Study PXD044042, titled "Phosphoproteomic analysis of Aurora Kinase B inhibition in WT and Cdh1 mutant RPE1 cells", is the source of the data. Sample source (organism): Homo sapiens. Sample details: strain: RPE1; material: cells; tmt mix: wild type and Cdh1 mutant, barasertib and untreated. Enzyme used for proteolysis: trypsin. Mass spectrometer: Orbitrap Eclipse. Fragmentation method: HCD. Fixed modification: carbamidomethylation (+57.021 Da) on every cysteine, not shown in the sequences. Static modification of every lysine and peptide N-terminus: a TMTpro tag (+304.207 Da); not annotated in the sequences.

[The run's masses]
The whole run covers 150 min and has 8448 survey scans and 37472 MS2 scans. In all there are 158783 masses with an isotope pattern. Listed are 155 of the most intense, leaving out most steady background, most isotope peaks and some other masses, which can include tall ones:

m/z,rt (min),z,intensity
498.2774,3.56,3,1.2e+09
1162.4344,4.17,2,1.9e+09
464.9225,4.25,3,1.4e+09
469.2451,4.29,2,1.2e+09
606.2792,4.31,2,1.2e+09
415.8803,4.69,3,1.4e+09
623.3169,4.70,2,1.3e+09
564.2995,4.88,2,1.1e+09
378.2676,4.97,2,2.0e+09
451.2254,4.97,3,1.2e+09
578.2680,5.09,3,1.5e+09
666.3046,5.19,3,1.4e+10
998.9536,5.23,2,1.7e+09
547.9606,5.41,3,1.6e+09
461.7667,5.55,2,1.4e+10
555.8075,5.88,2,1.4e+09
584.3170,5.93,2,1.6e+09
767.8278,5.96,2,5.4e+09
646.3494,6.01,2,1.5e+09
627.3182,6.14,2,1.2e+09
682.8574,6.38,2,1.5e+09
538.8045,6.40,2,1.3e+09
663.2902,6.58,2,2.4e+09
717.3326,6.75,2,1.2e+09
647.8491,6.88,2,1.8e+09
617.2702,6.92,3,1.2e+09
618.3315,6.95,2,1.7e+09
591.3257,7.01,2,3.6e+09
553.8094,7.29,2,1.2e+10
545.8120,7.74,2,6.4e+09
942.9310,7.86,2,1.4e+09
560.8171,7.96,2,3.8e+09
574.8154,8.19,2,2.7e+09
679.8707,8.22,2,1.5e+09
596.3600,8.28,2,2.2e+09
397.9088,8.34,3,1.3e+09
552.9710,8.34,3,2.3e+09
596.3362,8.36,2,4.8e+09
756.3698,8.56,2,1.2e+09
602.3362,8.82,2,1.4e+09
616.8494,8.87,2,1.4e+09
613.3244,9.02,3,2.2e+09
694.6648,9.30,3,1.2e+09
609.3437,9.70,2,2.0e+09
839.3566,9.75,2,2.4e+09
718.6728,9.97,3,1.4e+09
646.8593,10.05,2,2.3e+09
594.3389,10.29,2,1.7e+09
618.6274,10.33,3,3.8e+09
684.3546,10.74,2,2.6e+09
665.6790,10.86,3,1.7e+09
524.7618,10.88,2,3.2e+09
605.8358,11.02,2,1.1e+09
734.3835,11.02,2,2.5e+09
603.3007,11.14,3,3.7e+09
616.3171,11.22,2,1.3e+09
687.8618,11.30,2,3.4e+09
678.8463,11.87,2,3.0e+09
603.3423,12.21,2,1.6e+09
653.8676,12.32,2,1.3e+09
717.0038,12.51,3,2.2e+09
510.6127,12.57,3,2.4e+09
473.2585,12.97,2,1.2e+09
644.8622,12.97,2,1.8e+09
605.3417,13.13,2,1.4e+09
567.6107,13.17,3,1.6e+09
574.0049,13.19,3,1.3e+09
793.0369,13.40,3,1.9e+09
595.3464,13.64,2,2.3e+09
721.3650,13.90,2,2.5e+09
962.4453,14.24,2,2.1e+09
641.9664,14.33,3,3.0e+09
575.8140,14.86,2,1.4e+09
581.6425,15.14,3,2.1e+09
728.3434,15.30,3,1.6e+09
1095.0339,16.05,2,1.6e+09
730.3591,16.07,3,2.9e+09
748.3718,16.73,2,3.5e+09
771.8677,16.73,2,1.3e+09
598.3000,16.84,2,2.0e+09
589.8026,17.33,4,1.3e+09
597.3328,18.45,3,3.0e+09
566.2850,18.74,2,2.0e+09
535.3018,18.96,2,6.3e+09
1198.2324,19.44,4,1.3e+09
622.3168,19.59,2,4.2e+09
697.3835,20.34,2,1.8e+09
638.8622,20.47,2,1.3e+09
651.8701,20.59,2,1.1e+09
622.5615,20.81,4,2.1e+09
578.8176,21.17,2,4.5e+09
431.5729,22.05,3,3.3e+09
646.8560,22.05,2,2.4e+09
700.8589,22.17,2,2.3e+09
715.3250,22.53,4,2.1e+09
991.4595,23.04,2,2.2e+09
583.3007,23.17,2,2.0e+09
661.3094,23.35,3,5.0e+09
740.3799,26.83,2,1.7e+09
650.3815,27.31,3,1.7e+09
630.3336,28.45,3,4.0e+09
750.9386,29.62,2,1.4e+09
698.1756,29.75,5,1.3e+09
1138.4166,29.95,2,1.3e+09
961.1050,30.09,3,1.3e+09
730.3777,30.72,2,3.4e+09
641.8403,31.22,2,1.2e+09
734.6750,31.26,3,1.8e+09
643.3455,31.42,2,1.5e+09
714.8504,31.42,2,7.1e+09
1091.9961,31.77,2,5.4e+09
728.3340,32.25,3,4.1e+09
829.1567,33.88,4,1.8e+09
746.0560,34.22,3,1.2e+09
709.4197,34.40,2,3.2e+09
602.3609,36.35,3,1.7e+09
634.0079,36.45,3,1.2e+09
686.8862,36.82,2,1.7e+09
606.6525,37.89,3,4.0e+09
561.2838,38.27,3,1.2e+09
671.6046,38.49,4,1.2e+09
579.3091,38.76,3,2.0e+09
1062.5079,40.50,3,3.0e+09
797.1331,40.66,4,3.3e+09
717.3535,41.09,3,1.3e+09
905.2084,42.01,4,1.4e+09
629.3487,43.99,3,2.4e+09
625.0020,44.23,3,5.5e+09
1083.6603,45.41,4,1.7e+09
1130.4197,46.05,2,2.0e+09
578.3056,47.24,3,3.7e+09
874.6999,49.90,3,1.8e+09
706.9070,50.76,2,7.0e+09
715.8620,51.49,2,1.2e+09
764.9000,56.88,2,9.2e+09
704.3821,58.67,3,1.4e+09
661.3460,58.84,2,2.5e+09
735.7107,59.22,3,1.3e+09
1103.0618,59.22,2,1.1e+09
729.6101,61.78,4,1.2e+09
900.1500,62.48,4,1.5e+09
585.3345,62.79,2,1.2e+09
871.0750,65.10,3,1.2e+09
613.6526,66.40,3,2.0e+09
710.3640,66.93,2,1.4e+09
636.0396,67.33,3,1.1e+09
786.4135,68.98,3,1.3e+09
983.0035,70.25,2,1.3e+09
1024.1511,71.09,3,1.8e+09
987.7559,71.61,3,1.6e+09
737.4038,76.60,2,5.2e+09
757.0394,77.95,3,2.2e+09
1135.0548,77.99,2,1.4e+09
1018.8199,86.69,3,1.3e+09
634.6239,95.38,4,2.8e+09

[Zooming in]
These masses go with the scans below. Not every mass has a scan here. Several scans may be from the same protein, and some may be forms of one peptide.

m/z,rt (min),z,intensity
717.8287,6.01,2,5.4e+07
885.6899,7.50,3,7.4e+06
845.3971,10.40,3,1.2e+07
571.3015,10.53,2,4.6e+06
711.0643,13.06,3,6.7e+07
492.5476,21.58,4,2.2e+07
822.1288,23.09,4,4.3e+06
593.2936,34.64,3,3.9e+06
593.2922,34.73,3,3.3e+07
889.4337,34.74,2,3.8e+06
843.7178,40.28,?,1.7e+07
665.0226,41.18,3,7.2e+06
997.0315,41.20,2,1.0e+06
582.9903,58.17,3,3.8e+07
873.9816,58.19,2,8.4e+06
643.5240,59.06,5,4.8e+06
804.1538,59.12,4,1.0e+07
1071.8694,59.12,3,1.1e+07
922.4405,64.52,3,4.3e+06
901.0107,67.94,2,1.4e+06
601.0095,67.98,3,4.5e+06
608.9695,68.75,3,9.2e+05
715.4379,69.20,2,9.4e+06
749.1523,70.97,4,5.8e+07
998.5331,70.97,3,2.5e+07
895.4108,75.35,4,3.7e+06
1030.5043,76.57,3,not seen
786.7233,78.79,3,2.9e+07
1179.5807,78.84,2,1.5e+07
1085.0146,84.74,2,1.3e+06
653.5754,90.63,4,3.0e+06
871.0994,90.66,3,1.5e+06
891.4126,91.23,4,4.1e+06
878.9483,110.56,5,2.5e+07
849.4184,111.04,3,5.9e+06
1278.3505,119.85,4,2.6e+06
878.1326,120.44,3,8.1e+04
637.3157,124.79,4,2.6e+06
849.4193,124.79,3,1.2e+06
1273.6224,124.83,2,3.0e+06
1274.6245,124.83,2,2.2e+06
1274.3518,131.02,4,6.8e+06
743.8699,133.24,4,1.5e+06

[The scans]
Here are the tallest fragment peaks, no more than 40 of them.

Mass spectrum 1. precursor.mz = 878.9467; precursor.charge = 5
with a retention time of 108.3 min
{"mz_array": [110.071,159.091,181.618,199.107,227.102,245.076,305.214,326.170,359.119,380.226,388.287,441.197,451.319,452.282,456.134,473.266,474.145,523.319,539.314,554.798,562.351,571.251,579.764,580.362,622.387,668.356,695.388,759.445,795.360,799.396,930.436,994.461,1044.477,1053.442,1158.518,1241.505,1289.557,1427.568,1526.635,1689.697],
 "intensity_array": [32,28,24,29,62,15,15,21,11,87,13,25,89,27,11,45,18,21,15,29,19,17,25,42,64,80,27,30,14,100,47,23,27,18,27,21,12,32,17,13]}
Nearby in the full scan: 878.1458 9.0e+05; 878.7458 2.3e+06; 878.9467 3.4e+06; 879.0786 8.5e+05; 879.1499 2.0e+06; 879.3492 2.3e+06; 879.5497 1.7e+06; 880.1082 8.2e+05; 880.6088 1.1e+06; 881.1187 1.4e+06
Peaks accounted for: -
Top hit: unknown

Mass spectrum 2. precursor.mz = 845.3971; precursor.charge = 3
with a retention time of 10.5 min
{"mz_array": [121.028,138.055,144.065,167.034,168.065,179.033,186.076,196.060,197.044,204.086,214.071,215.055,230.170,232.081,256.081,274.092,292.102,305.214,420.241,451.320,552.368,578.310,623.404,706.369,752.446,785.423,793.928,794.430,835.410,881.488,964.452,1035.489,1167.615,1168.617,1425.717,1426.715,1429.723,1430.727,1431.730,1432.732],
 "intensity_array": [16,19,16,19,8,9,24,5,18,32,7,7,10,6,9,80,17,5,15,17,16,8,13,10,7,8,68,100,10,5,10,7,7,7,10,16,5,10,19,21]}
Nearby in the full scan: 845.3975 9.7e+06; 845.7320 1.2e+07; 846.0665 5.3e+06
Peaks accounted for: y1 +K at 451.320; y2 +T at 552.368; y3 +A at 623.404; y4 +E at 752.446; y5 +E at 881.488; y8 +GTQ at 1167.615; b1 +D at 420.241; b3 +GT at 578.310; b4 +Q at 706.369; b5 +E at 835.410; b6 +E at 964.452; b7 +A at 1035.489; oxonium HexNAc fragment at 138.055; oxonium HexNAc fragment at 144.065; oxonium HexNAc-2H2O at 168.065; oxonium HexNAc-H2O at 186.076; oxonium HexNAc at 204.086; oxonium NeuAc-H2O at 274.092; oxonium NeuAc at 292.102; Y0²⁺ at 793.928; cleaved tag at 305.214; Y0²⁺ iso1 at 794.430; y8 iso1 at 1168.617
Top hit: DGTQEEATK and O-linked sugar of composition HexNAc1Hex1NeuAc2 (+947.323 Da), position not fixed by the fragments (confidence 0.90)

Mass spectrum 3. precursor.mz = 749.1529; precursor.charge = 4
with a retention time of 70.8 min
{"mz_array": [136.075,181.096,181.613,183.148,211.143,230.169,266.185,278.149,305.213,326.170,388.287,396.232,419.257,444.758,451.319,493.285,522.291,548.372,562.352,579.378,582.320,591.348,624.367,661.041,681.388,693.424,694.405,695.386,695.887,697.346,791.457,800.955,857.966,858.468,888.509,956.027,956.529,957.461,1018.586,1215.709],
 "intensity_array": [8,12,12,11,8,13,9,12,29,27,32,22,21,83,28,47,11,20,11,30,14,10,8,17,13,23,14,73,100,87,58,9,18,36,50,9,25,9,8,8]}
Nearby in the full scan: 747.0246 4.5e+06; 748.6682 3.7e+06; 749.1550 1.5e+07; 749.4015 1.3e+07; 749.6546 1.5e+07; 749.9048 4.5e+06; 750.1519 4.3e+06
Peaks accounted for: y1 +K at 451.319; y2 +Q at 579.378; y3 +D at 694.405; y4 +P at 791.457; y4²⁺ at 396.232; y5 +P at 888.509; y5²⁺ at 444.758; y6²⁺ +P at 493.285; b1 +N at 419.257; b2 +Y at 582.320; b3 +D at 697.346; b5 +PY at 957.461; b6²⁺ +K at 695.386; b9²⁺ +PLD at 857.966; y2-NH3 at 562.352; y8-H3PO4²⁺ at 591.348; b11-H3PO4²⁺ at 956.027; internal PL-CO at 183.148; internal PL at 211.143; internal PLD at 326.170; internal PYK at 693.424; internal PYKPLD at 1018.586; imm. Y at 136.075; cleaved tag at 305.213; b6²⁺ iso1 at 695.887; b9²⁺ iso1 at 858.468
Top hit: NYDPYKPLDIT[Phospho]PPPDQK (confidence 0.99)

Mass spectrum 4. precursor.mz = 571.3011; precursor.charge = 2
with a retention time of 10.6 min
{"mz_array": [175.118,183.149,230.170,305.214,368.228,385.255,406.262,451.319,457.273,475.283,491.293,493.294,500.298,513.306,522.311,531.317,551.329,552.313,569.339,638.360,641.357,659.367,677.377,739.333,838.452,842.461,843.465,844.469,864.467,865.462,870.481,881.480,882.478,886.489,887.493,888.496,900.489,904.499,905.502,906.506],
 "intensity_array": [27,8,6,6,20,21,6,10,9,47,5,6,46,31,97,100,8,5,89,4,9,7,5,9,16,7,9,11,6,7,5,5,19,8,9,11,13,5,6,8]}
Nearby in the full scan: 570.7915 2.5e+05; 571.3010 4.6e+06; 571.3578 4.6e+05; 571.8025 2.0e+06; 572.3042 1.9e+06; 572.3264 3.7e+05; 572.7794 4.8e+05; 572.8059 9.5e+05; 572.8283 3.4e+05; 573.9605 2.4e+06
Peaks accounted for: y1 +R at 175.118; y3 +PI at 385.255; y5 +PS at 569.339; b1 +T at 406.262; y3-NH3 at 368.228; y5-H2O at 551.329; y5-NH3 at 552.313; y6-H3PO4 at 638.360; b2-H3PO4 at 475.283; b4-H3PO4 at 659.367; b4-H2O at 739.333; prec-H3PO4²⁺ at 522.311; cleaved tag at 305.214
Top hit: TS[Phospho]PSPIR (confidence 0.98)

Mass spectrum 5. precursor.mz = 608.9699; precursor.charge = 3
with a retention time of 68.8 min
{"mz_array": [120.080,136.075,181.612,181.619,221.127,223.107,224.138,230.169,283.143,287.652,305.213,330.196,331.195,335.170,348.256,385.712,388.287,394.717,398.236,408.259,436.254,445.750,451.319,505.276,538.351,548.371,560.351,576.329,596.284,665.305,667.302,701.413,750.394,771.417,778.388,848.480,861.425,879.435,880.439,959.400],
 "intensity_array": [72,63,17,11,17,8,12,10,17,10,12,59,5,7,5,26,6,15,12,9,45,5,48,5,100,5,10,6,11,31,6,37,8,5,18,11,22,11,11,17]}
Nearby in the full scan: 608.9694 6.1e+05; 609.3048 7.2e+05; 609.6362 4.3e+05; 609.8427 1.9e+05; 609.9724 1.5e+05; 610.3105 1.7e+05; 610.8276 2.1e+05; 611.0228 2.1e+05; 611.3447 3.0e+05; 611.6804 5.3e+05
Peaks accounted for: y1 +K at 451.319; y2 +S at 538.351; y3 +Y at 701.413; y4 +F at 848.480; b1 +M at 436.254; b2 +C at 596.284; b3-H3PO4 at 665.305; b4-H3PO4 at 778.388; b5-H3PO4 at 879.435; b5-H2O at 959.400; a1 at 408.259; imm. F at 120.080; imm. Y at 136.075; cleaved tag at 305.213; b5-H3PO4 iso1 at 880.439
Top hit: MCS[Phospho]LTFYSK (confidence 0.99)

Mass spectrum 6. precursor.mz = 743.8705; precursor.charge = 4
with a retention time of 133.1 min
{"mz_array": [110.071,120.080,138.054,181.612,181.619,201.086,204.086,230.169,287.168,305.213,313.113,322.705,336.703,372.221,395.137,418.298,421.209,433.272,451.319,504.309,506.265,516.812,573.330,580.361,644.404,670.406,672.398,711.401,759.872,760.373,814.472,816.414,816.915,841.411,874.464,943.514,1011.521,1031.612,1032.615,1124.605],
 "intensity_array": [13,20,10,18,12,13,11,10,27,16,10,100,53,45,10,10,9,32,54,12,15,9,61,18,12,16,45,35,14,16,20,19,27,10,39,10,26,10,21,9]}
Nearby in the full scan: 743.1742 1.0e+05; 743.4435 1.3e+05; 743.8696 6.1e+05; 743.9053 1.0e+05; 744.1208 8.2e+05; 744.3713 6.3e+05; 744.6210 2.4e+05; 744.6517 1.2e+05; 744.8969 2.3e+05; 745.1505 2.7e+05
Peaks accounted for: y1 +K at 451.319; y2 +E at 580.361; y3 +M at 711.401; y4 +Y at 874.464; y5 +H at 1011.521; y5²⁺ at 506.265; y6 +L at 1124.605; y9²⁺ +CSF at 759.872; y10²⁺ +I at 816.414; b1 +Q at 433.272; b2 +A at 504.309; b5 +S[Phospho]VA at 841.411; b3-H3PO4 at 573.330; b4-H3PO4 at 672.398; b6-H3PO4 at 814.472; b7-H3PO4 at 943.514; internal AE at 201.086; internal CSF at 395.137; imm. H at 110.071; imm. F at 120.080; cleaved tag at 305.213; y9²⁺ iso1 at 760.373; y10²⁺ iso1 at 816.915
Top hit: QAS[Phospho]VAAENSVICSFLHYMEK (confidence 0.99)

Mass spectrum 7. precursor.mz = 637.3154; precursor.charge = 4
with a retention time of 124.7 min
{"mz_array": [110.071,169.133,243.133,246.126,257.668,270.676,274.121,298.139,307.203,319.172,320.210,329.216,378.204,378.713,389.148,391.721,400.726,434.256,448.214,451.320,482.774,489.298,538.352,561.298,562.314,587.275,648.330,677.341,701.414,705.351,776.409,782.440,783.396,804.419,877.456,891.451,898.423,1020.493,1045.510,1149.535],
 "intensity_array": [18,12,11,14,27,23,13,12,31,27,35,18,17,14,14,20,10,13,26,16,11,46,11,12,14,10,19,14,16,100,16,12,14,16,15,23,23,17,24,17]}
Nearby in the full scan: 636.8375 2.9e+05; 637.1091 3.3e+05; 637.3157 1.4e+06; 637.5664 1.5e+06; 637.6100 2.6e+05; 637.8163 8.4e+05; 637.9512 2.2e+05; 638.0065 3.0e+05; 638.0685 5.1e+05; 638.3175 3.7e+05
Peaks accounted for: y3 +GSR at 319.172; y4 +E at 448.214; y5 +L at 561.298; y6 +S at 648.330; y7 +G at 705.351; y8 +V at 804.419; y9 +S at 891.451; y10 +E at 1020.493; y11 +E at 1149.535; b2 +TT[Phospho] at 587.275; b4 +PV at 783.396; b5 +D at 898.423; b2-H3PO4 at 489.298; internal LE at 243.133; internal LC-CO at 246.126; internal LC at 274.121; internal DLC at 389.148
Top hit: TT[Phospho]PVDLCLLEESVGSLEGSR (confidence 0.60) / T[Phospho]TPVDLCLLEESVGSLEGSR (confidence 0.35)

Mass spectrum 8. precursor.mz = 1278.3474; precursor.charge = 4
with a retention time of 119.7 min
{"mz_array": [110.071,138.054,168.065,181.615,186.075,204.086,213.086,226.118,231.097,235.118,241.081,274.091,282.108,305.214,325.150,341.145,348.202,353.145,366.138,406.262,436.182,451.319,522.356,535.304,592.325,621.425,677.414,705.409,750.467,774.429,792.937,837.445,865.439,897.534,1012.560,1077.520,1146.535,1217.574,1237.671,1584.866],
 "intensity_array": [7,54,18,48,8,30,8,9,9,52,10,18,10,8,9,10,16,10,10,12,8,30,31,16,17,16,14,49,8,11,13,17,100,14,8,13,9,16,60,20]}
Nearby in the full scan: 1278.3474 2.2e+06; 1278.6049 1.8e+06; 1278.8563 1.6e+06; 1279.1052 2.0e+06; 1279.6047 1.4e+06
Peaks accounted for: y1 +K at 451.319; y2 +A at 522.356; y3 +V at 621.425; y4 +E at 750.467; y5 +F at 897.534; y6 +D at 1012.560; y8 +PQ at 1237.671; y11 +PHL at 1584.866; y11²⁺ at 792.937; b1 +T at 406.262; b2 +E at 535.304; b3 +G at 592.325; b4 +L at 705.409; b5 +C at 865.439; b7 +PD at 1077.520; b8-H3PO4 at 1146.535; b9-H3PO4 at 1217.574; a4 at 677.414; a5 at 837.445; internal PD at 213.086; internal PQ at 226.118; internal TE at 231.097; internal PH at 235.118; internal PQD at 341.145; internal IPH at 348.202; imm. H at 110.071; cleaved tag at 305.214
Top hit: TEGLCPDS[Phospho]ATEEEDTVELTEFGM[Oxidation]QN[Deamidated]VEIPHLPQDFEVAK (confidence 0.55) / TEGLCPDS[Phospho]ATEEEDTVELTEFGM[Oxidation]Q[Deamidated]NVEIPHLPQDFEVAK (confidence 0.15) / TEGLCPDS[Phospho]ATEEEDTVELTEFGM[Oxidation]QNVEIPHLPQDFEVAK with an M+1 precursor (confidence 0.15)

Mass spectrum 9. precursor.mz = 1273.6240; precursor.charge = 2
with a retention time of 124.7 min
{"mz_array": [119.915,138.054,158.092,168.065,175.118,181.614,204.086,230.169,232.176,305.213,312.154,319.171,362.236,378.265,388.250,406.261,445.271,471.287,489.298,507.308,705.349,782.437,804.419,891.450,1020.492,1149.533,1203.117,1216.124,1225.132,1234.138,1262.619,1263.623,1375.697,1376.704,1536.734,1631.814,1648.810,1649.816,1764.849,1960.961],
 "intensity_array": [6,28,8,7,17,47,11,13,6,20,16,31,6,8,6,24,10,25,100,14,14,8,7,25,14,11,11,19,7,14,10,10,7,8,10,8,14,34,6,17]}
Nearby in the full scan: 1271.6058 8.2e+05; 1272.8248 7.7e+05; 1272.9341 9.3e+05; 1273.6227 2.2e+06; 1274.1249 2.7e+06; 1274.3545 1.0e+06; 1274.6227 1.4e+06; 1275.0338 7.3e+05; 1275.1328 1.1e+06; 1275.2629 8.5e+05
Peaks accounted for: y1 +R at 175.118; y3 +GS at 319.171; y7 at 705.349; y8 +V at 804.419; y9 +S at 891.450; y10 +E at 1020.492; y11 +E at 1149.533; y12 +L at 1262.619; y13 +L at 1375.697; y15 +LC at 1648.810; b1 +T at 406.261; y1-NH3 at 158.092; b2-H3PO4 at 489.298; a1 at 378.265; internal PVD at 312.154; cleaved tag at 305.213; y12 iso1 at 1263.623; y13 iso1 at 1376.704
Top hit: TT[Phospho]PVDLCLLEESVGSLEGSR (confidence 0.95)

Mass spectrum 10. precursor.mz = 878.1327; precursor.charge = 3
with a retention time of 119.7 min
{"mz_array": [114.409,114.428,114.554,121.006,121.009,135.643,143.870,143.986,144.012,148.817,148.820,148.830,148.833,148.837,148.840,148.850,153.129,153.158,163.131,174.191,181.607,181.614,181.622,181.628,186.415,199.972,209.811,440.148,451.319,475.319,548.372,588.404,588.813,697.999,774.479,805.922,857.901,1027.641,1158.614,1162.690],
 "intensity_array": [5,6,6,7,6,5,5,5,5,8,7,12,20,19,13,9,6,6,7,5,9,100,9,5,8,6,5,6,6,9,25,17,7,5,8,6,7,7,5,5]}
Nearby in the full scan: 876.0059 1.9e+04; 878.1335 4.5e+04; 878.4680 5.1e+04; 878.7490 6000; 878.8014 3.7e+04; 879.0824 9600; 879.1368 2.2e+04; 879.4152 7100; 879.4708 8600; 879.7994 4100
Peaks accounted for: y1 +K at 451.319; y2 +P at 548.372; b2 +GI at 475.319; b3 +I at 588.404; b4 +W at 774.479; b8-H2O at 1158.614
Top hit: GIIWGEDTLM[Oxidation]EYLENPK (confidence 0.90)

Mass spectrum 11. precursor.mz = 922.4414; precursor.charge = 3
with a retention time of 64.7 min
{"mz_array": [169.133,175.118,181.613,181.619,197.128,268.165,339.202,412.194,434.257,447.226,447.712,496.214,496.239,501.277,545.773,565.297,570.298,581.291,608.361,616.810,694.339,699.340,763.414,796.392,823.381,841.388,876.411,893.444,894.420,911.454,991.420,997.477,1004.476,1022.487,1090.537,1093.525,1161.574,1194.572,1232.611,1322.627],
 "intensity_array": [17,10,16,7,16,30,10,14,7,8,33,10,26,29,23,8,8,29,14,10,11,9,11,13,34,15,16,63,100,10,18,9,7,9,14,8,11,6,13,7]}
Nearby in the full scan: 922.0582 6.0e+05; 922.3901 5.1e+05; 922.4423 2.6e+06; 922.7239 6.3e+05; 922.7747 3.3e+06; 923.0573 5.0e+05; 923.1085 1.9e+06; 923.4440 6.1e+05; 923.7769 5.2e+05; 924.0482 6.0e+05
Peaks accounted for: y1 +R at 175.118; y4 +PQT at 501.277; y8 at 991.420; y8²⁺ at 496.214; b1 +E at 434.257; b2 +M at 565.297; b3 +E at 694.339; b4 +E at 823.381; b5 +A at 894.420; b7 +PV at 1090.537; b8 +A at 1161.574; b9 +A at 1232.611; y5-H3PO4 at 570.298; y6-H3PO4 at 699.340; y7-H3PO4 at 796.392; y8-H3PO4 at 893.444; y8-H3PO4²⁺ at 447.226; y9-H3PO4 at 1022.487; y10-H3PO4 at 1093.525; y11-H3PO4 at 1194.572; y13-H3PO4 at 1322.627; b5-H2O at 876.411; internal PV-CO at 169.133; internal PV at 197.128; internal APV at 268.165; internal APVA at 339.202
Top hit: EMEEAPVAALGATAEPPES[Phospho]PQTR (confidence 0.99)

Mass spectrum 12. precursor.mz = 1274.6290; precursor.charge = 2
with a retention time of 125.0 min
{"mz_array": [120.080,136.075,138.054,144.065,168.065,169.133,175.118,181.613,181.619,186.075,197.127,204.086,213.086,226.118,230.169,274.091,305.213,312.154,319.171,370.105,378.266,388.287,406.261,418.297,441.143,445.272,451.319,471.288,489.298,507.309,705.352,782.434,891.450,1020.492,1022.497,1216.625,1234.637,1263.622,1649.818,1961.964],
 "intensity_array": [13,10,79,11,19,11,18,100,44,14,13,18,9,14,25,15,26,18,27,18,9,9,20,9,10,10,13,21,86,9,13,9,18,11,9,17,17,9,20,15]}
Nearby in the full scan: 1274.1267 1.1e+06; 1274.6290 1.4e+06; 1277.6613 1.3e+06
Peaks accounted for: y1 +R at 175.118; y3 +GS at 319.171; y7 at 705.352; y9 +SV at 891.450; y10 +E at 1020.492; b1 +T at 406.261; b2-H3PO4 at 489.298; a1 at 378.266; internal PVD at 312.154; cleaved tag at 305.213
Top hit: TT[Phospho]PVDLCLLEESVGSLEGSR with an M+2 precursor (confidence 0.90)

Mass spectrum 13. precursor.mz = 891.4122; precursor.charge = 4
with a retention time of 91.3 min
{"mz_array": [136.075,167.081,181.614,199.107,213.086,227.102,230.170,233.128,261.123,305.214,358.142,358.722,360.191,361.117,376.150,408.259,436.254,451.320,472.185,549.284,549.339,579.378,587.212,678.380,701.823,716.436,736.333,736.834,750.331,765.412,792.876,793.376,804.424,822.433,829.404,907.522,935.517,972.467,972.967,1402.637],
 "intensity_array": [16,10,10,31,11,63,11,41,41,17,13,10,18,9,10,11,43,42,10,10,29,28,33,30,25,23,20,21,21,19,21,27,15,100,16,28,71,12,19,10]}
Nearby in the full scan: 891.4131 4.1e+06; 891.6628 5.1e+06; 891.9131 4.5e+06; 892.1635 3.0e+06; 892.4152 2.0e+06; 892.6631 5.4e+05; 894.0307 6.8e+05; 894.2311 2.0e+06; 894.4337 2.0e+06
Peaks accounted for: y1 +K at 451.320; y2 +Q at 579.378; y3 +H at 716.436; y3²⁺ at 358.722; y9 at 1402.637; y9²⁺ at 701.823; b1 +M at 436.254; b2 +L at 549.339; b3 +E at 678.380; b4 +S at 765.412; b5 +G at 822.433; b6 +L at 935.517; y10-H3PO4²⁺ at 736.333; y11-H3PO4²⁺ at 792.876; y14-H3PO4²⁺ at 972.467; b5-H2O at 804.424; a1 at 408.259; a6 at 907.522; internal PE-CO at 199.107; internal DP at 213.086; internal PE at 227.102; internal PY-CO at 233.128; internal PY at 261.123; internal PEM at 358.142; internal PYV at 360.191; internal MND at 361.117; internal DPY at 376.150; internal PEMN at 472.185; internal PEMND at 587.212; imm. Y at 136.075; cleaved tag at 305.214; y10-H3PO4²⁺ iso1 at 736.834; y11-H3PO4²⁺ iso1 at 793.376; y14-H3PO4²⁺ iso1 at 972.967
Top hit: MLESGLPEMNDPYVLS[Phospho]PEDDDDHQK (confidence 0.99)

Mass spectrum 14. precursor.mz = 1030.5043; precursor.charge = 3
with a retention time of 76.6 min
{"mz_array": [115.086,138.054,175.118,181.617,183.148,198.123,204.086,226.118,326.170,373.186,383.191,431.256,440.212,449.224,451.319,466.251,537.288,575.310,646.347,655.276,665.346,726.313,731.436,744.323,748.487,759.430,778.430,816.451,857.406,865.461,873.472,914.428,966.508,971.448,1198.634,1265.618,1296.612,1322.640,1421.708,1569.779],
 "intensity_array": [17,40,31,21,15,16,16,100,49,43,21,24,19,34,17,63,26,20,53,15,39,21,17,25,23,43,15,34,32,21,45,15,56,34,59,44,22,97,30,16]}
Peaks accounted for: y1 +R at 175.118; y4 +PGH at 466.251; y5 +A at 537.288; y7 +GA at 665.346; y8 +L at 778.430; y9 +S at 865.461; y10 +T at 966.508; y13 +PSD at 1265.618; y14 +G at 1322.640; y15 +V at 1421.708; b5 at 744.323; b6 +L at 857.406; b7 +G at 914.428; b8 +G at 971.448; b11 +PLD at 1296.612; y4-NH3 at 449.224; b2-H3PO4 at 431.256; b4-H3PO4 at 575.310; b4-H2O at 655.276; b5-H3PO4 at 646.347; b5-H2O at 726.313; b6-H3PO4 at 759.430; b7-H3PO4 at 816.451; b8-H3PO4 at 873.472; b11-H3PO4 at 1198.634; internal PQ-CO at 198.123; internal PQ at 226.118; internal PLD at 326.170; internal PQF at 373.186; internal GPLD at 383.191
Top hit: GS[Phospho]GSALGGPLDPQFVGPSDTSLGAAPGHR (confidence 0.98)

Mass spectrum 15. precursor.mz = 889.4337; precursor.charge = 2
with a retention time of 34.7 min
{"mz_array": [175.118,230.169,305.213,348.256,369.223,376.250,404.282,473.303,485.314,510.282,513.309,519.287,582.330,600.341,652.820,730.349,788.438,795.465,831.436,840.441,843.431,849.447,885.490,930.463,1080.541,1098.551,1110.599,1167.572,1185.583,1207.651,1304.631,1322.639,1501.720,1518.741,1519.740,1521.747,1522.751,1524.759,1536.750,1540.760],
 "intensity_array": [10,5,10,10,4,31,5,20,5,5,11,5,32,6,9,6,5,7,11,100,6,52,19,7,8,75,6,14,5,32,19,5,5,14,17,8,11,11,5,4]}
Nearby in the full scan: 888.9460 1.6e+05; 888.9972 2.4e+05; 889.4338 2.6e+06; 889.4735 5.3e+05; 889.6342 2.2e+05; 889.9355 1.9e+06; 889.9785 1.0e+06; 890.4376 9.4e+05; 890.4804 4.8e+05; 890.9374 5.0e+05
Peaks accounted for: y1 +R at 175.118; y6 at 730.349; y7 +L at 843.431; y8 +S at 930.463; y10 +PA at 1098.551; b1 +A at 376.250; b2 +H at 513.309; y10-H2O at 1080.541; y11-H3PO4 at 1167.572; y12-H3PO4 at 1304.631; y12-H3PO4²⁺ at 652.820; b3-H3PO4 at 582.330; b8-H3PO4²⁺ at 519.287; a1 at 348.256; a2 at 485.314; prec-H3PO4²⁺ at 840.441; cleaved tag at 305.213
Top hit: AHS[Phospho]PASLSFASYR (confidence 0.99)

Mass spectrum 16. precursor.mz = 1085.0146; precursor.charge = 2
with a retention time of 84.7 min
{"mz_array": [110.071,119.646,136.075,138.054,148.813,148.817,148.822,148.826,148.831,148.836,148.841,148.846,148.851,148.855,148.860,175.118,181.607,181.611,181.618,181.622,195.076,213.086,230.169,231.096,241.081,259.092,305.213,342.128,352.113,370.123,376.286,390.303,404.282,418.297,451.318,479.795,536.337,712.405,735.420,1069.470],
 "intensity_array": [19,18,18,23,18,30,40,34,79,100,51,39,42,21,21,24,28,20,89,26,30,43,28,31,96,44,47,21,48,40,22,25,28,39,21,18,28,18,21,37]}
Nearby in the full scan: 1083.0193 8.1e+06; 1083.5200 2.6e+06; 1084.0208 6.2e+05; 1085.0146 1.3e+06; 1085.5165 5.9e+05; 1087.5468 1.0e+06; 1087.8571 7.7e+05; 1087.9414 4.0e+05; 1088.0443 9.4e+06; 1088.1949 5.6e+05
Peaks accounted for: y1 +R at 175.118; y10 at 1069.470; b1 +L at 418.297; a1 at 390.303; cleaved tag at 305.213
Top hit: LLS[Phospho]VTSDEGSMNAFTGR (confidence 0.35) / LLSVT[Phospho]SDEGSMNAFTGR (confidence 0.15) / LLSVTS[Phospho]DEGSMNAFTGR (confidence 0.10)

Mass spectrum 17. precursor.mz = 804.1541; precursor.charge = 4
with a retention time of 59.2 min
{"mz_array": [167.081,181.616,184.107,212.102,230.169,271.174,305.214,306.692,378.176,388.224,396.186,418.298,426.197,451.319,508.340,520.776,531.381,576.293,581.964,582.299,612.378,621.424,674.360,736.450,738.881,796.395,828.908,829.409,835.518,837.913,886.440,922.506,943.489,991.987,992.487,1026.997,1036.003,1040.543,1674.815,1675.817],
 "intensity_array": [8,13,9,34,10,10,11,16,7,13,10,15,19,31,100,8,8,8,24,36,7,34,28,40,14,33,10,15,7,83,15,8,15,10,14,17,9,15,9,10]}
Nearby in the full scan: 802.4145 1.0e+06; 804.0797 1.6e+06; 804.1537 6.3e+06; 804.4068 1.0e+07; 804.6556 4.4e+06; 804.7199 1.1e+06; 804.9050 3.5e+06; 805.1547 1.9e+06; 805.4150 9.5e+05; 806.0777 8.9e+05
Peaks accounted for: y1 +K at 451.319; y2 +G at 508.340; y3 +L at 621.424; y4 +D at 736.450; y5 +V at 835.518; b1 +L at 418.298; b2 +L at 531.381; b9²⁺ at 674.360; b10²⁺ +E at 738.881; b11²⁺ +D at 796.395; b12-H3PO4 at 1674.815; b12-H3PO4²⁺ at 837.913; b13-H3PO4²⁺ at 886.440; b15-H3PO4²⁺ at 991.987; internal PN-CO at 184.107; internal PN at 212.102; internal PPNS at 396.186; internal PNVD at 426.197; cleaved tag at 305.214; b15-H3PO4²⁺ iso1 at 992.487; b12-H3PO4 iso1 at 1675.817
Top hit: LLNSTNREDEDT[Phospho]PPNSPNVDLGK (confidence 0.99)

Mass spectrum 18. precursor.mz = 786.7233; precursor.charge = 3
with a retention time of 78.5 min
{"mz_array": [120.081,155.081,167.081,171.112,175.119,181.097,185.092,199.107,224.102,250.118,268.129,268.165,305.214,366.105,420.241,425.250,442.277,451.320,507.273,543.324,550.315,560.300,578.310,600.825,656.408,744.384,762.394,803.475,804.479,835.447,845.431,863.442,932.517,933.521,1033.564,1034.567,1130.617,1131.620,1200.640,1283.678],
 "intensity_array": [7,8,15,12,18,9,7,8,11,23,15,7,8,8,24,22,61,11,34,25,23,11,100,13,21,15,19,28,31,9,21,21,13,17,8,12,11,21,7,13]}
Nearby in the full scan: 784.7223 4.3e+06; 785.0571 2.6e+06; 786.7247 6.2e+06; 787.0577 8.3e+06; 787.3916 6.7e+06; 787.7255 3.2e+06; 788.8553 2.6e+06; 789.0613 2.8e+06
Peaks accounted for: y1 +R at 175.119; y4 +PGL at 442.277; y5 +T at 543.324; y6 +L at 656.408; y7 +F at 803.475; y8 +E at 932.517; y9 +T at 1033.564; y10 +P at 1130.617; b1 +D at 420.241; b2 +S at 507.273; b3 +A at 578.310; b5 +PS at 762.394; b6 +T at 863.442; y4-NH3 at 425.250; b3-H2O at 560.300; b5-H2O at 744.384; b6-H2O at 845.431; a3 at 550.315; a6 at 835.447; internal PG at 155.081; internal PS-H2O at 167.081; internal GL at 171.112; internal TP-H2O at 181.097; internal PS at 185.092; internal TP at 199.107; internal PGL at 268.165; internal PTS[Phospho] at 366.105; imm. F at 120.081; cleaved tag at 305.214
Top hit: DSAPSTPTS[Phospho]PTEFLTPGLR (confidence 0.85) / DSAPSTPT[Phospho]SPTEFLTPGLR (confidence 0.10)

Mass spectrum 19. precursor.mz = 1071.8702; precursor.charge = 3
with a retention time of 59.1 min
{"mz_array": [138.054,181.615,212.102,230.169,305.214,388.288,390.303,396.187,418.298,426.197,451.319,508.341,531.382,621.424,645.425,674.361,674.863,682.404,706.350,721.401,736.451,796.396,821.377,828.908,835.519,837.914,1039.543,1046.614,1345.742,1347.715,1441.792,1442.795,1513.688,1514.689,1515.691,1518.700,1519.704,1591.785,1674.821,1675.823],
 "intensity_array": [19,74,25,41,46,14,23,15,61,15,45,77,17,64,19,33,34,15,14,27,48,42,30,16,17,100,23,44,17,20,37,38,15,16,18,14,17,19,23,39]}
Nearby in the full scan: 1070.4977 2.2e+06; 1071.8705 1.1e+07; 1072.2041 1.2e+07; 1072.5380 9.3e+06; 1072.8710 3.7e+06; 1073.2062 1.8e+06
Same neutral mass as scan 17, in a different charge state and at about the same time. The peaks in common include scan 17's b2, b9²⁺, b11²⁺, y1, y2, y3, y4 and y5.
Peaks accounted for: y1 +K at 451.319; y2 +G at 508.341; y3 +L at 621.424; y4 +D at 736.451; y5 +V at 835.519; y7 +PN at 1046.614; y11 at 1441.792; y11²⁺ at 721.401; b1 +L at 418.298; b2 +L at 531.382; b3 +N at 645.425; b9 at 1347.715; b9²⁺ at 674.361; b11 +ED at 1591.785; b11²⁺ at 796.396; b12-H3PO4 at 1674.821; b12-H3PO4²⁺ at 837.914; a1 at 390.303; internal PN at 212.102; internal PPNS at 396.187; internal PNVD at 426.197; cleaved tag at 305.214; b9²⁺ iso1 at 674.863; y11 iso1 at 1442.795; b12-H3PO4 iso1 at 1675.823
Top hit: LLNSTNREDEDT[Phospho]PPNSPNVDLGK (confidence 0.99)

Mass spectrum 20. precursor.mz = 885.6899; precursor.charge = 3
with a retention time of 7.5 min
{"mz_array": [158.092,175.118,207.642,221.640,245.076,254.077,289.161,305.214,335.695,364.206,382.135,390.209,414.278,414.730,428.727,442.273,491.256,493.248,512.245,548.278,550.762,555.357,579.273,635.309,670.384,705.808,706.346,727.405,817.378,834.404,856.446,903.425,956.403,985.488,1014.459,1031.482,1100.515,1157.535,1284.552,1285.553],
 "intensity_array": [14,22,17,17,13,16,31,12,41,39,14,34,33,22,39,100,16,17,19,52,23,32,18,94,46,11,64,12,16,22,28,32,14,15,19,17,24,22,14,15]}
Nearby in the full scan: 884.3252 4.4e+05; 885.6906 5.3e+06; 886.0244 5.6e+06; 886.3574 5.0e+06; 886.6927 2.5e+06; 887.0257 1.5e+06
Peaks accounted for: y1 +R at 175.118; y3 +GG at 289.161; y4 +T at 390.209; y5 +T at 491.256; y6 +G at 548.278; y7 +S at 635.309; y8 +A at 706.346; y9 +Q at 834.404; b1 +H at 442.273; b1²⁺ at 221.640; b2 +L at 555.357; b3 +D at 670.384; b3²⁺ at 335.695; b4 +G at 727.405; b4²⁺ at 364.206; b5 +E at 856.446; b5²⁺ at 428.727; b6 +E at 985.488; b6²⁺ at 493.248; b7 +D at 1100.515; b7²⁺ at 550.762; b8 +G at 1157.535; b8²⁺ at 579.273; y1-NH3 at 158.092; y9-NH3 at 817.378; y10-H3PO4 at 903.425; y11-H3PO4 at 1031.482; a1 at 414.278; internal ED at 245.076; cleaved tag at 305.214
Top hit: HLDGEEDGSS[Phospho]DQS[Phospho]QASGTTGGR (confidence 0.60) / HLDGEEDGS[Phospho]SDQS[Phospho]QASGTTGGR (confidence 0.35)

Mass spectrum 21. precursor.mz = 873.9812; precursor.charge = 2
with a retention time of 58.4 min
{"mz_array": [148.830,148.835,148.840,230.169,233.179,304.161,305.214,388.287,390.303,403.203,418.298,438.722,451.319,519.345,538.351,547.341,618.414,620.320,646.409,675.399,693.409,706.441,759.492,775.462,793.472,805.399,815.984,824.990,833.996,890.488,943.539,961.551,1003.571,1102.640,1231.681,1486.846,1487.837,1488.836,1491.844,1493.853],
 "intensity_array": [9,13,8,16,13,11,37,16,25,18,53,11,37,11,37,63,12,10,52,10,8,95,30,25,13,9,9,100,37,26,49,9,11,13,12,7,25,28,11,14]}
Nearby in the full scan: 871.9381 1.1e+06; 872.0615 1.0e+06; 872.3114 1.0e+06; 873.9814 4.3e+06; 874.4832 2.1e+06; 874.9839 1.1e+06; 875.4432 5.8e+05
Peaks accounted for: y1 +K at 451.319; y2 +S at 538.351; y4 +PA at 706.441; b1 +I at 418.298; b2 +E at 547.341; b3 +V at 646.409; b4 +L at 759.492; y5-H3PO4 at 775.462; y6-H3PO4 at 890.488; y7-H3PO4 at 1003.571; y8-H3PO4 at 1102.640; y9-H3PO4 at 1231.681; b6-H3PO4 at 943.539; a1 at 390.303; a2 at 519.345; a3 at 618.414; prec-H3PO4²⁺ at 824.990; cleaved tag at 305.214
Top hit: IEVLDS[Phospho]PASK (confidence 0.99)

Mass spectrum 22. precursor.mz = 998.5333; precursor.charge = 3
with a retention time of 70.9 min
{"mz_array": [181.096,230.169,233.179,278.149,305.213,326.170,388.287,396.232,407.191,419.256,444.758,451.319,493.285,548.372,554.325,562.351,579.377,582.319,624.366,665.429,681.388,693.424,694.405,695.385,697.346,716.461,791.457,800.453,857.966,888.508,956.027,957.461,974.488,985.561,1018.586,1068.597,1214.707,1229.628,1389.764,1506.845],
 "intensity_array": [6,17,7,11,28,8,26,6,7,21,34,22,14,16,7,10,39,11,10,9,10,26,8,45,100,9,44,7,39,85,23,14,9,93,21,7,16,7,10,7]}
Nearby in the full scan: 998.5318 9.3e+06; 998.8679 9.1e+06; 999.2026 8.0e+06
Same neutral mass as scan 3, at another charge and at about the same time. The peaks in common include scan 3's y1, y2, y3, y4, y4²⁺, y5, y5²⁺ and y6²⁺.
Peaks accounted for: y1 +K at 451.319; y2 +Q at 579.377; y3 +D at 694.405; y4 +P at 791.457; y4²⁺ at 396.232; y5 +P at 888.508; y5²⁺ at 444.758; y6 +P at 985.561; y6²⁺ at 493.285; b1 +N at 419.256; b2 +Y at 582.319; b3 +D at 697.346; b5 +PY at 957.461; b6 +K at 1389.764; b6²⁺ at 695.385; b8²⁺ +PL at 800.453; b9²⁺ +D at 857.966; y2-NH3 at 562.351; y7-H3PO4 at 1068.597; y11-H3PO4 at 1506.845; b11-H3PO4²⁺ at 956.027; a2 at 554.325; internal PLD at 326.170; internal PPPD at 407.191; internal PYK at 693.424; internal PYKPLD at 1018.586; cleaved tag at 305.213
Top hit: NYDPYKPLDIT[Phospho]PPPDQK (confidence 0.99)

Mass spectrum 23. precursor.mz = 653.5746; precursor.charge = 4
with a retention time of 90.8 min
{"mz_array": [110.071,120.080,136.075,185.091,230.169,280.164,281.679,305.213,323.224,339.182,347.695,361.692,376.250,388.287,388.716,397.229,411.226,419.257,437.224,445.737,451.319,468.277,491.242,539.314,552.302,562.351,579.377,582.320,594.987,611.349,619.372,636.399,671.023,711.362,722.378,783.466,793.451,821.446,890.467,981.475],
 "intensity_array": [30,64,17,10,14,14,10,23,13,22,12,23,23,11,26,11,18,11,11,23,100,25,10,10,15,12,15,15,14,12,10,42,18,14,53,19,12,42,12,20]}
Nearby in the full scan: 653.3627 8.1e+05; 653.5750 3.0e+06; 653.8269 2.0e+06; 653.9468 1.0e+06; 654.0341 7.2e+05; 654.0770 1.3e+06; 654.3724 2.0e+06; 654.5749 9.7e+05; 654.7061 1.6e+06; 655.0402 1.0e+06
Peaks accounted for: y1 +K at 451.319; y2 +Q at 579.377; y3 +G at 636.399; y4 +F at 783.466; b1 +Y at 468.277; b2 +A at 539.314; y2-NH3 at 562.351; y2-NH3²⁺ at 281.679; y3-NH3 at 619.372; b4-H3PO4 at 722.378; b5-H3PO4 at 821.446; b6-H3PO4 at 981.475; imm. F at 120.080; imm. Y at 136.075; cleaved tag at 305.213
Top hit: YAS[Phospho]NVCFTTLGTEFGQK (confidence 0.99)

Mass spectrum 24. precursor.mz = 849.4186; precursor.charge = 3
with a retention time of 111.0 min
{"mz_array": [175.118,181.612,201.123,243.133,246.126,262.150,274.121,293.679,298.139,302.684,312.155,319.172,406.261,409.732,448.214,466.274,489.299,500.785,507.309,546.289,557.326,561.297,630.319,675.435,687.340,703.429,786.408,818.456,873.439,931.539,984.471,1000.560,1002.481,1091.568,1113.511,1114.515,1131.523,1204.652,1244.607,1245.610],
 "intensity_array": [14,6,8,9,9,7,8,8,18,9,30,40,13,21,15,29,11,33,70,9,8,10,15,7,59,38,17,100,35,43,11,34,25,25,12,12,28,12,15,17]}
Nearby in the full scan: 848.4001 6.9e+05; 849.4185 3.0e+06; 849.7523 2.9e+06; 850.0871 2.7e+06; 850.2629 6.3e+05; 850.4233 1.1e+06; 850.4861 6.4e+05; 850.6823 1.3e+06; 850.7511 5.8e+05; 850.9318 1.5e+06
Same neutral mass as scan 9, in a different charge state, but 14 min earlier. A modification may sit on another residue here, which would move the fragments between the two sites. The peaks in common include scan 9's b1, y1 and y3.
Peaks accounted for: y1 +R at 175.118; y2 +S at 262.150; y3 +G at 319.172; y4 +E at 448.214; y5 +L at 561.297; b1 +T at 406.261; b2 +T at 507.309; b4 +PV at 703.429; b5 +D at 818.456; b6 +L at 931.539; b7 +C at 1091.568; b8 +L at 1204.652; y6-H3PO4 at 630.319; y7-H3PO4 at 687.340; y8-H3PO4 at 786.408; y9-H3PO4 at 873.439; y10-H3PO4 at 1002.481; y11-H3PO4 at 1131.523; y12-H3PO4 at 1244.607; b2-H2O at 489.299; a4 at 675.435; internal LE at 243.133; internal LC-CO at 246.126; internal LC at 274.121; internal PVD at 312.155; y12-H3PO4 iso1 at 1245.610
Top hit: TTPVDLCLLEESVGS[Phospho]LEGSR (confidence 0.99)

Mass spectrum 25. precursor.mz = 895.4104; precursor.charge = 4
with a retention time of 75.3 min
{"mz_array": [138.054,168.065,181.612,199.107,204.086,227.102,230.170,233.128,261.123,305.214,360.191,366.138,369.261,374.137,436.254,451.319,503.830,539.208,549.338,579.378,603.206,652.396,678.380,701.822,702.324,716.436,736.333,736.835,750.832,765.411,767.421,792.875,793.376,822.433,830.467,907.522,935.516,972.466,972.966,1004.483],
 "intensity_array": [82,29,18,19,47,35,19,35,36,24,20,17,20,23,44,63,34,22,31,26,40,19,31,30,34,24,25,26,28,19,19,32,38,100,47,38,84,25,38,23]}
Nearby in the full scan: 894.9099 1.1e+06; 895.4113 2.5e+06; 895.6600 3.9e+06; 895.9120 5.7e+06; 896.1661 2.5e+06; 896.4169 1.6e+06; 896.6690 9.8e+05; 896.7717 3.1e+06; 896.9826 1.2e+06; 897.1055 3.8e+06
Relative to scan 13, the neutral mass is about 15.99 Da heavier. Shared peaks include that scan's b3, b4, b5, b6, y1, y2, y3 and y9²⁺.
Peaks accounted for: y1 +K at 451.319; y2 +Q at 579.378; y3 +H at 716.436; y9²⁺ at 701.822; b1 +M at 436.254; b2 +L at 549.338; b3 +E at 678.380; b4 +S at 765.411; b5 +G at 822.433; b6 +L at 935.516; y10-H3PO4²⁺ at 736.333; y11-H3PO4²⁺ at 792.875; y14-H3PO4²⁺ at 972.466; a6 at 907.522; internal PYV at 360.191; internal PEM[Oxidation] at 374.137; internal PEM[Oxidation]ND at 603.206; cleaved tag at 305.214; y9²⁺ iso1 at 702.324; y10-H3PO4²⁺ iso1 at 736.835; y11-H3PO4²⁺ iso1 at 793.376; y14-H3PO4²⁺ iso1 at 972.966
Top hit: MLESGLPEM[Oxidation]NDPYVLS[Phospho]PEDDDDHQK (confidence 0.99)

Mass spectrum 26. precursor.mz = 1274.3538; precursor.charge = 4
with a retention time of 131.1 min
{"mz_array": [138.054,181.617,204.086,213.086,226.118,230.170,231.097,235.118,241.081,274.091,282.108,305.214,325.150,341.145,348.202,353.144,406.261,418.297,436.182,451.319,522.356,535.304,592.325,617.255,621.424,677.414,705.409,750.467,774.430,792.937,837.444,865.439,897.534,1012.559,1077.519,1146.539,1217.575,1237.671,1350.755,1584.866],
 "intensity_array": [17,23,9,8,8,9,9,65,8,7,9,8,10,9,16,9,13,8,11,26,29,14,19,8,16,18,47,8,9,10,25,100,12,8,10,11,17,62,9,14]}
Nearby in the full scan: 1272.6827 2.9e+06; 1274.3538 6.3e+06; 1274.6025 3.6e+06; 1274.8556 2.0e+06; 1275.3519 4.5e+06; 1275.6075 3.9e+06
Peaks accounted for: y1 +K at 451.319; y2 +A at 522.356; y3 +V at 621.424; y4 +E at 750.467; y5 +F at 897.534; y6 +D at 1012.559; y8 +PQ at 1237.671; y9 +L at 1350.755; y11 +PH at 1584.866; y11²⁺ at 792.937; b1 +T at 406.261; b2 +E at 535.304; b3 +G at 592.325; b4 +L at 705.409; b5 +C at 865.439; b7 +PD at 1077.519; b8-H3PO4 at 1146.539; b9-H3PO4 at 1217.575; a4 at 677.414; a5 at 837.444; internal PD at 213.086; internal PQ at 226.118; internal TE at 231.097; internal PH at 235.118; internal PQD at 341.145; internal IPH at 348.202; internal PQDFE at 617.255; cleaved tag at 305.214
Top hit: TEGLCPDS[Phospho]ATEEEDTVELTEFGMQNVEIPHLPQDFEVAK with an M+1 precursor (confidence 0.70) / TEGLCPDSATEEEDT[Phospho]VELTEFGMQNVEIPHLPQDFEVAK with an M+1 precursor (confidence 0.05) / TEGLCPDSATEEEDTVELT[Phospho]EFGMQNVEIPHLPQDFEVAK with an M+1 precursor (confidence 0.05)

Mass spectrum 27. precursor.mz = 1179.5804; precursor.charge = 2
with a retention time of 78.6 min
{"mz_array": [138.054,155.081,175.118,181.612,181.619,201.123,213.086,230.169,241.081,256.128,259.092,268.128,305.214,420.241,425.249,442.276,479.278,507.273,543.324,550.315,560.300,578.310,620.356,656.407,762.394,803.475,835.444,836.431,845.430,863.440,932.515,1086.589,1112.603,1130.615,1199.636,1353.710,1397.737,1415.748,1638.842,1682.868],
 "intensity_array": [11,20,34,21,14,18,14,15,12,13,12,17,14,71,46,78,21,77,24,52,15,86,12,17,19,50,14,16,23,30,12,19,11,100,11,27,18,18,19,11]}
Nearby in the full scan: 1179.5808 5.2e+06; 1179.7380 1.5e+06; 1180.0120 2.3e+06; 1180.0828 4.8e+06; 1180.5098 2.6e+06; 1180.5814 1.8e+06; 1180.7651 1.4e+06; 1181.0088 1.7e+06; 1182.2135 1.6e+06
Same neutral mass as scan 18, at another charge and at about the same time. Recurring here: scan 18's b6, y1, y4, y5, y6, y7, y8 and y10.
Peaks accounted for: y1 +R at 175.118; y4 +PGL at 442.276; y5 +T at 543.324; y6 +L at 656.407; y7 +F at 803.475; y8 +E at 932.515; y10 +PT at 1130.615; b1 +D at 420.241; b2 +S at 507.273; b3 +A at 578.310; b5 +PS at 762.394; b6 +T at 863.440; y4-NH3 at 425.249; y10-H2O at 1112.603; y11-H3PO4 at 1199.636; y13-H3PO4 at 1397.737; y16-H3PO4 at 1682.868; b3-H2O at 560.300; b6-H2O at 845.430; a2 at 479.278; a3 at 550.315; a6 at 835.444; internal PG at 155.081; internal SAP at 256.128; cleaved tag at 305.214
Top hit: DSAPSTPTS[Phospho]PTEFLTPGLR (confidence 0.95)

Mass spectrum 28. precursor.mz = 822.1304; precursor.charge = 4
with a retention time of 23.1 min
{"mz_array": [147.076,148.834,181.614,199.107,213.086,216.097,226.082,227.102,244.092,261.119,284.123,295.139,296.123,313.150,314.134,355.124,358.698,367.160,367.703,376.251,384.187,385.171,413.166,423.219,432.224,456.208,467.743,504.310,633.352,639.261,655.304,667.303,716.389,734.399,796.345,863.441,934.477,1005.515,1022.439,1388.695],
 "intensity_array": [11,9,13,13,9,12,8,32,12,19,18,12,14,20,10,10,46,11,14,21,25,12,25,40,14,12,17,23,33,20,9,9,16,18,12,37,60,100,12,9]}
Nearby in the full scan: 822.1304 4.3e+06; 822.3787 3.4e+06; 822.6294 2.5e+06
Peaks accounted for: y1 +Q at 147.076; y2 +N at 261.119; b1 +A at 376.251; b2 +Q at 504.310; b3 +E at 633.352; b4 +T at 734.399; b5 +E at 863.441; b6 +A at 934.477; b7 +A at 1005.515; b11 at 1388.695; y2-NH3 at 244.092; b4-H2O at 716.389; internal EP-CO at 199.107; internal SQ at 216.097; internal EP at 227.102; internal PAD at 284.123; internal PSQ-H2O at 295.139; internal PES-H2O at 296.123; internal PSQ at 313.150; internal PES at 314.134; internal APSQ at 384.187; internal PESA at 385.171; internal PADE at 413.166; internal PESAA at 456.208; internal PADEPE at 639.261
Top hit: AQETEAAPSQAPADEPEPESAAAQSQENQ (confidence 0.90)

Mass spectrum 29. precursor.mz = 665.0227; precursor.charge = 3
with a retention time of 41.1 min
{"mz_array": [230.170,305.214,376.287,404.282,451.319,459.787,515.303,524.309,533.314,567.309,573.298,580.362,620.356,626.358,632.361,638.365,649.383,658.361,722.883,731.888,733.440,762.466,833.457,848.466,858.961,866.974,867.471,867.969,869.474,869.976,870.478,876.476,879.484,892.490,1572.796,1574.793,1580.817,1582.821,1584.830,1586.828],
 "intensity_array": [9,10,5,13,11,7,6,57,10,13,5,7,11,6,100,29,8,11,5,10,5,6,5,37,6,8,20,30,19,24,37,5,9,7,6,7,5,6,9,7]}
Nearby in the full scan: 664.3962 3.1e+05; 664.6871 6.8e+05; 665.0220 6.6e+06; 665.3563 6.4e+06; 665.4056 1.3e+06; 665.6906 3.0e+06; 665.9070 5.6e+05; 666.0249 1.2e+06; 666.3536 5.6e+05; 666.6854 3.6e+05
Peaks accounted for: y1 +K at 451.319; y2 +E at 580.362; y6²⁺ at 573.298; b1 +V at 404.282; b3 +SE at 620.356; b4 +L at 733.440; b5 +D at 848.466; b7²⁺ +ER at 567.309; y3-H3PO4 at 649.383; y4-H3PO4 at 762.466; y5-H3PO4²⁺ at 459.787; y6-H3PO4²⁺ at 524.309; y8-H3PO4²⁺ at 638.365; b9-H3PO4²⁺ at 658.361; b10-H3PO4²⁺ at 722.883; a1 at 376.287; prec-H3PO4³⁺ at 632.361; cleaved tag at 305.214
Top hit: VSELDERIS[Phospho]EK (confidence 0.99)

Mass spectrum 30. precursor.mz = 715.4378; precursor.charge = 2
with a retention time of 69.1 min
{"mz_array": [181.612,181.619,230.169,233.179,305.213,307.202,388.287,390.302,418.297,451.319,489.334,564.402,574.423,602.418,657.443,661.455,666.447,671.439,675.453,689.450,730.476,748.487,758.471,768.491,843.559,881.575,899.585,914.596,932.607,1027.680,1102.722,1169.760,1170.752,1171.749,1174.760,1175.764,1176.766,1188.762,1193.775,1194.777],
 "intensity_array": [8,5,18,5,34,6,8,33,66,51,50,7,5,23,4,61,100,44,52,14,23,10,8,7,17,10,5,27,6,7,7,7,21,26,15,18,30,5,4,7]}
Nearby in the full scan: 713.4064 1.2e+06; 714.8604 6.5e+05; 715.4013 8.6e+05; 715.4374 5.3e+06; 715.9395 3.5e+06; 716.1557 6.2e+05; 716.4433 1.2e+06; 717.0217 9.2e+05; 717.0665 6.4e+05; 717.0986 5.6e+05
Peaks accounted for: y1 +K at 451.319; y2 +L at 564.402; y3 +P at 661.455; b1 +I at 418.297; b2 +A at 489.334; b3 +I at 602.418; y4-H3PO4 at 730.476; y5-H3PO4 at 843.559; y6-H3PO4 at 914.596; b4-H3PO4 at 671.439; b5-H3PO4 at 768.491; b6-H3PO4 at 881.575; a1 at 390.302; a3 at 574.423; prec-H3PO4²⁺ at 666.447; cleaved tag at 305.213
Top hit: IAIS[Phospho]PLK (confidence 0.99)

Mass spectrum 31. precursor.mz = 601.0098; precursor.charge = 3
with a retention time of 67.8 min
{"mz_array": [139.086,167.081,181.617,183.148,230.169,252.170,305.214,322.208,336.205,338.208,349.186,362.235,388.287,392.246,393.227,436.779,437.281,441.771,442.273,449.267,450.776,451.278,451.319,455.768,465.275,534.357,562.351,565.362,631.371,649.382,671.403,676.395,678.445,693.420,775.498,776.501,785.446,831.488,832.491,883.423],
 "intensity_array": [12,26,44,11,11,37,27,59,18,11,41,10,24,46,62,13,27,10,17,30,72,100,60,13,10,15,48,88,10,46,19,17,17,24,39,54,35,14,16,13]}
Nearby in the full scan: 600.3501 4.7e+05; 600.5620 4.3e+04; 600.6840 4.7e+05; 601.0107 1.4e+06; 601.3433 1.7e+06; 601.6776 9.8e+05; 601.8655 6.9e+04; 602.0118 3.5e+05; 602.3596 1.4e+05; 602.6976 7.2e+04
Peaks accounted for: y1 +K at 451.319; y2 +N at 565.362; y3 +L at 678.445; y4 +P at 775.498; y5²⁺ +P at 436.779; b1 +G at 362.235; b2 +S at 449.267; b3 +L at 562.351; b4 +S at 649.382; y10-H3PO4²⁺ at 671.403; b4-H2O at 631.371; b6-H3PO4 at 831.488; a3 at 534.357; cleaved tag at 305.214
Top hit: GSLSLS[Phospho]PPLNK (confidence 0.99)

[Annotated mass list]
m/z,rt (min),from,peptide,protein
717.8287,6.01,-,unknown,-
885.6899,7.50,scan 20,HLDGEEDGSS[Phospho]DQS[Phospho]QASGTTGGR (site uncertain),MAGED2
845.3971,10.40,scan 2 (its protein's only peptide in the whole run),"DGTQEEATK plus O-linked sugar of composition HexNAc1Hex1NeuAc2 (+947.323 Da), site not determined",MAN1B1 (rests on one peptide)
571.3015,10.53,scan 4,TS[Phospho]PSPIR,KAT6B
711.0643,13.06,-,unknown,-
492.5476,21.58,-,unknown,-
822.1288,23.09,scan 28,AQETEAAPSQAPADEPEPESAAAQSQENQ,MAGED2
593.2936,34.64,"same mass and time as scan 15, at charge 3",AHS[Phospho]PASLSFASYR,PARP4
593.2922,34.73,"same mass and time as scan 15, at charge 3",AHS[Phospho]PASLSFASYR,PARP4
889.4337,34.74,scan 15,AHS[Phospho]PASLSFASYR,PARP4
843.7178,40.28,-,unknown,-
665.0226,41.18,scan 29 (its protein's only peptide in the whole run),VSELDERIS[Phospho]EK,DST (rests on one peptide)
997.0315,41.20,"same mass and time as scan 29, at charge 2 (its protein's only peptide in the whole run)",VSELDERIS[Phospho]EK,DST (rests on one peptide)
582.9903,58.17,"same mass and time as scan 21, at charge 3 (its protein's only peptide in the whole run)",IEVLDS[Phospho]PASK,NOPCHAP1 (rests on one peptide)
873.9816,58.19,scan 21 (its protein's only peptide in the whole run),IEVLDS[Phospho]PASK,NOPCHAP1 (rests on one peptide)
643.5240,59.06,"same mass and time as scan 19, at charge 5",LLNSTNREDEDT[Phospho]PPNSPNVDLGK,FGD1
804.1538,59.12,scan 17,LLNSTNREDEDT[Phospho]PPNSPNVDLGK,FGD1
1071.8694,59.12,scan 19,LLNSTNREDEDT[Phospho]PPNSPNVDLGK,FGD1
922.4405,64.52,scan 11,EMEEAPVAALGATAEPPES[Phospho]PQTR,FGD1
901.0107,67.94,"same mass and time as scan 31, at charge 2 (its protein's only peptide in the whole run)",GSLSLS[Phospho]PPLNK,IFT22 (rests on one peptide)
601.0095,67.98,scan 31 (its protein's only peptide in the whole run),GSLSLS[Phospho]PPLNK,IFT22 (rests on one peptide)
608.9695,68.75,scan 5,MCS[Phospho]LTFYSK,ZNF384
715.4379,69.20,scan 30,IAIS[Phospho]PLK,LIN54
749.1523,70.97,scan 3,NYDPYKPLDIT[Phospho]PPPDQK,PARP4
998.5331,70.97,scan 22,NYDPYKPLDIT[Phospho]PPPDQK,PARP4
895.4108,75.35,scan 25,MLESGLPEM[Oxidation]NDPYVLS[Phospho]PEDDDDHQK,ZNF384
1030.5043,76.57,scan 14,GS[Phospho]GSALGGPLDPQFVGPSDTSLGAAPGHR,FGD1
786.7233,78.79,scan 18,DSAPSTPTS[Phospho]PTEFLTPGLR (site uncertain),SACS
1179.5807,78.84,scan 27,DSAPSTPTS[Phospho]PTEFLTPGLR,SACS
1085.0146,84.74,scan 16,LLS[Phospho]VTSDEGSMNAFTGR (only a guess),"KAT6B, if the peptide is right"
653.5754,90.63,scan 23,YAS[Phospho]NVCFTTLGTEFGQK,SACS
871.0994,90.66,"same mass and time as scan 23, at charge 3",YAS[Phospho]NVCFTTLGTEFGQK,SACS
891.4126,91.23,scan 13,MLESGLPEMNDPYVLS[Phospho]PEDDDDHQK,ZNF384
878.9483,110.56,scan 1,unknown,-
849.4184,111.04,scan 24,TTPVDLCLLEESVGS[Phospho]LEGSR,PARP4
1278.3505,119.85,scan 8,TEGLCPDS[Phospho]ATEEEDTVELTEFGM[Oxidation]QN[Deamidated]VEIPHLPQDFEVAK (uncertain),PARP4
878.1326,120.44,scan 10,GIIWGEDTLM[Oxidation]EYLENPK,CYCS
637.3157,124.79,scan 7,TT[Phospho]PVDLCLLEESVGSLEGSR (site uncertain),PARP4
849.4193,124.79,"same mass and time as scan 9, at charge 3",TT[Phospho]PVDLCLLEESVGSLEGSR,PARP4
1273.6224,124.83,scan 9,TT[Phospho]PVDLCLLEESVGSLEGSR,PARP4
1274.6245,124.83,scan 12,TT[Phospho]PVDLCLLEESVGSLEGSR with an M+2 precursor,PARP4
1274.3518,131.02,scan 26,TEGLCPDS[Phospho]ATEEEDTVELTEFGMQNVEIPHLPQDFEVAK with an M+1 precursor (site uncertain),PARP4
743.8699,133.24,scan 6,QAS[Phospho]VAAENSVICSFLHYMEK,FGD1

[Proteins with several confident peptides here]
- Scans 3, 7, 8, 9, 12, 15, 22, 24 and 26: 4 peptides of Protein mono-ADP-ribosyltransferase PARP4 (PARP4, Q9UKK3). These scans cover residues 91-107, 115-153, 1333-1345 and 1493-1512 of its 1724 residues.
- Scans 5, 13 and 25: 2 peptides of Zinc finger protein 384 (ZNF384, Q8TF68). These scans cover residues 199-223 and 232-240 of its 577 residues.
- Scans 6, 11, 14, 17 and 19: 4 peptides of FYVE, RhoGEF and PH domain-containing protein 1 (FGD1, P98174). These scans cover residues 47-75, 700-722, 814-833 and 936-958 of its 961 residues.
- Scans 18, 23 and 27: 2 peptides of Sacsin (SACS, Q9NZJ4). These scans cover residues 2509-2525 and 4256-4274 of its 4579 residues.
- Scans 20 and 28: 2 peptides of Melanoma-associated antigen D2 (MAGED2, Q9UNF1). These scans cover residues 138-166 and 182-203 of its 606 residues.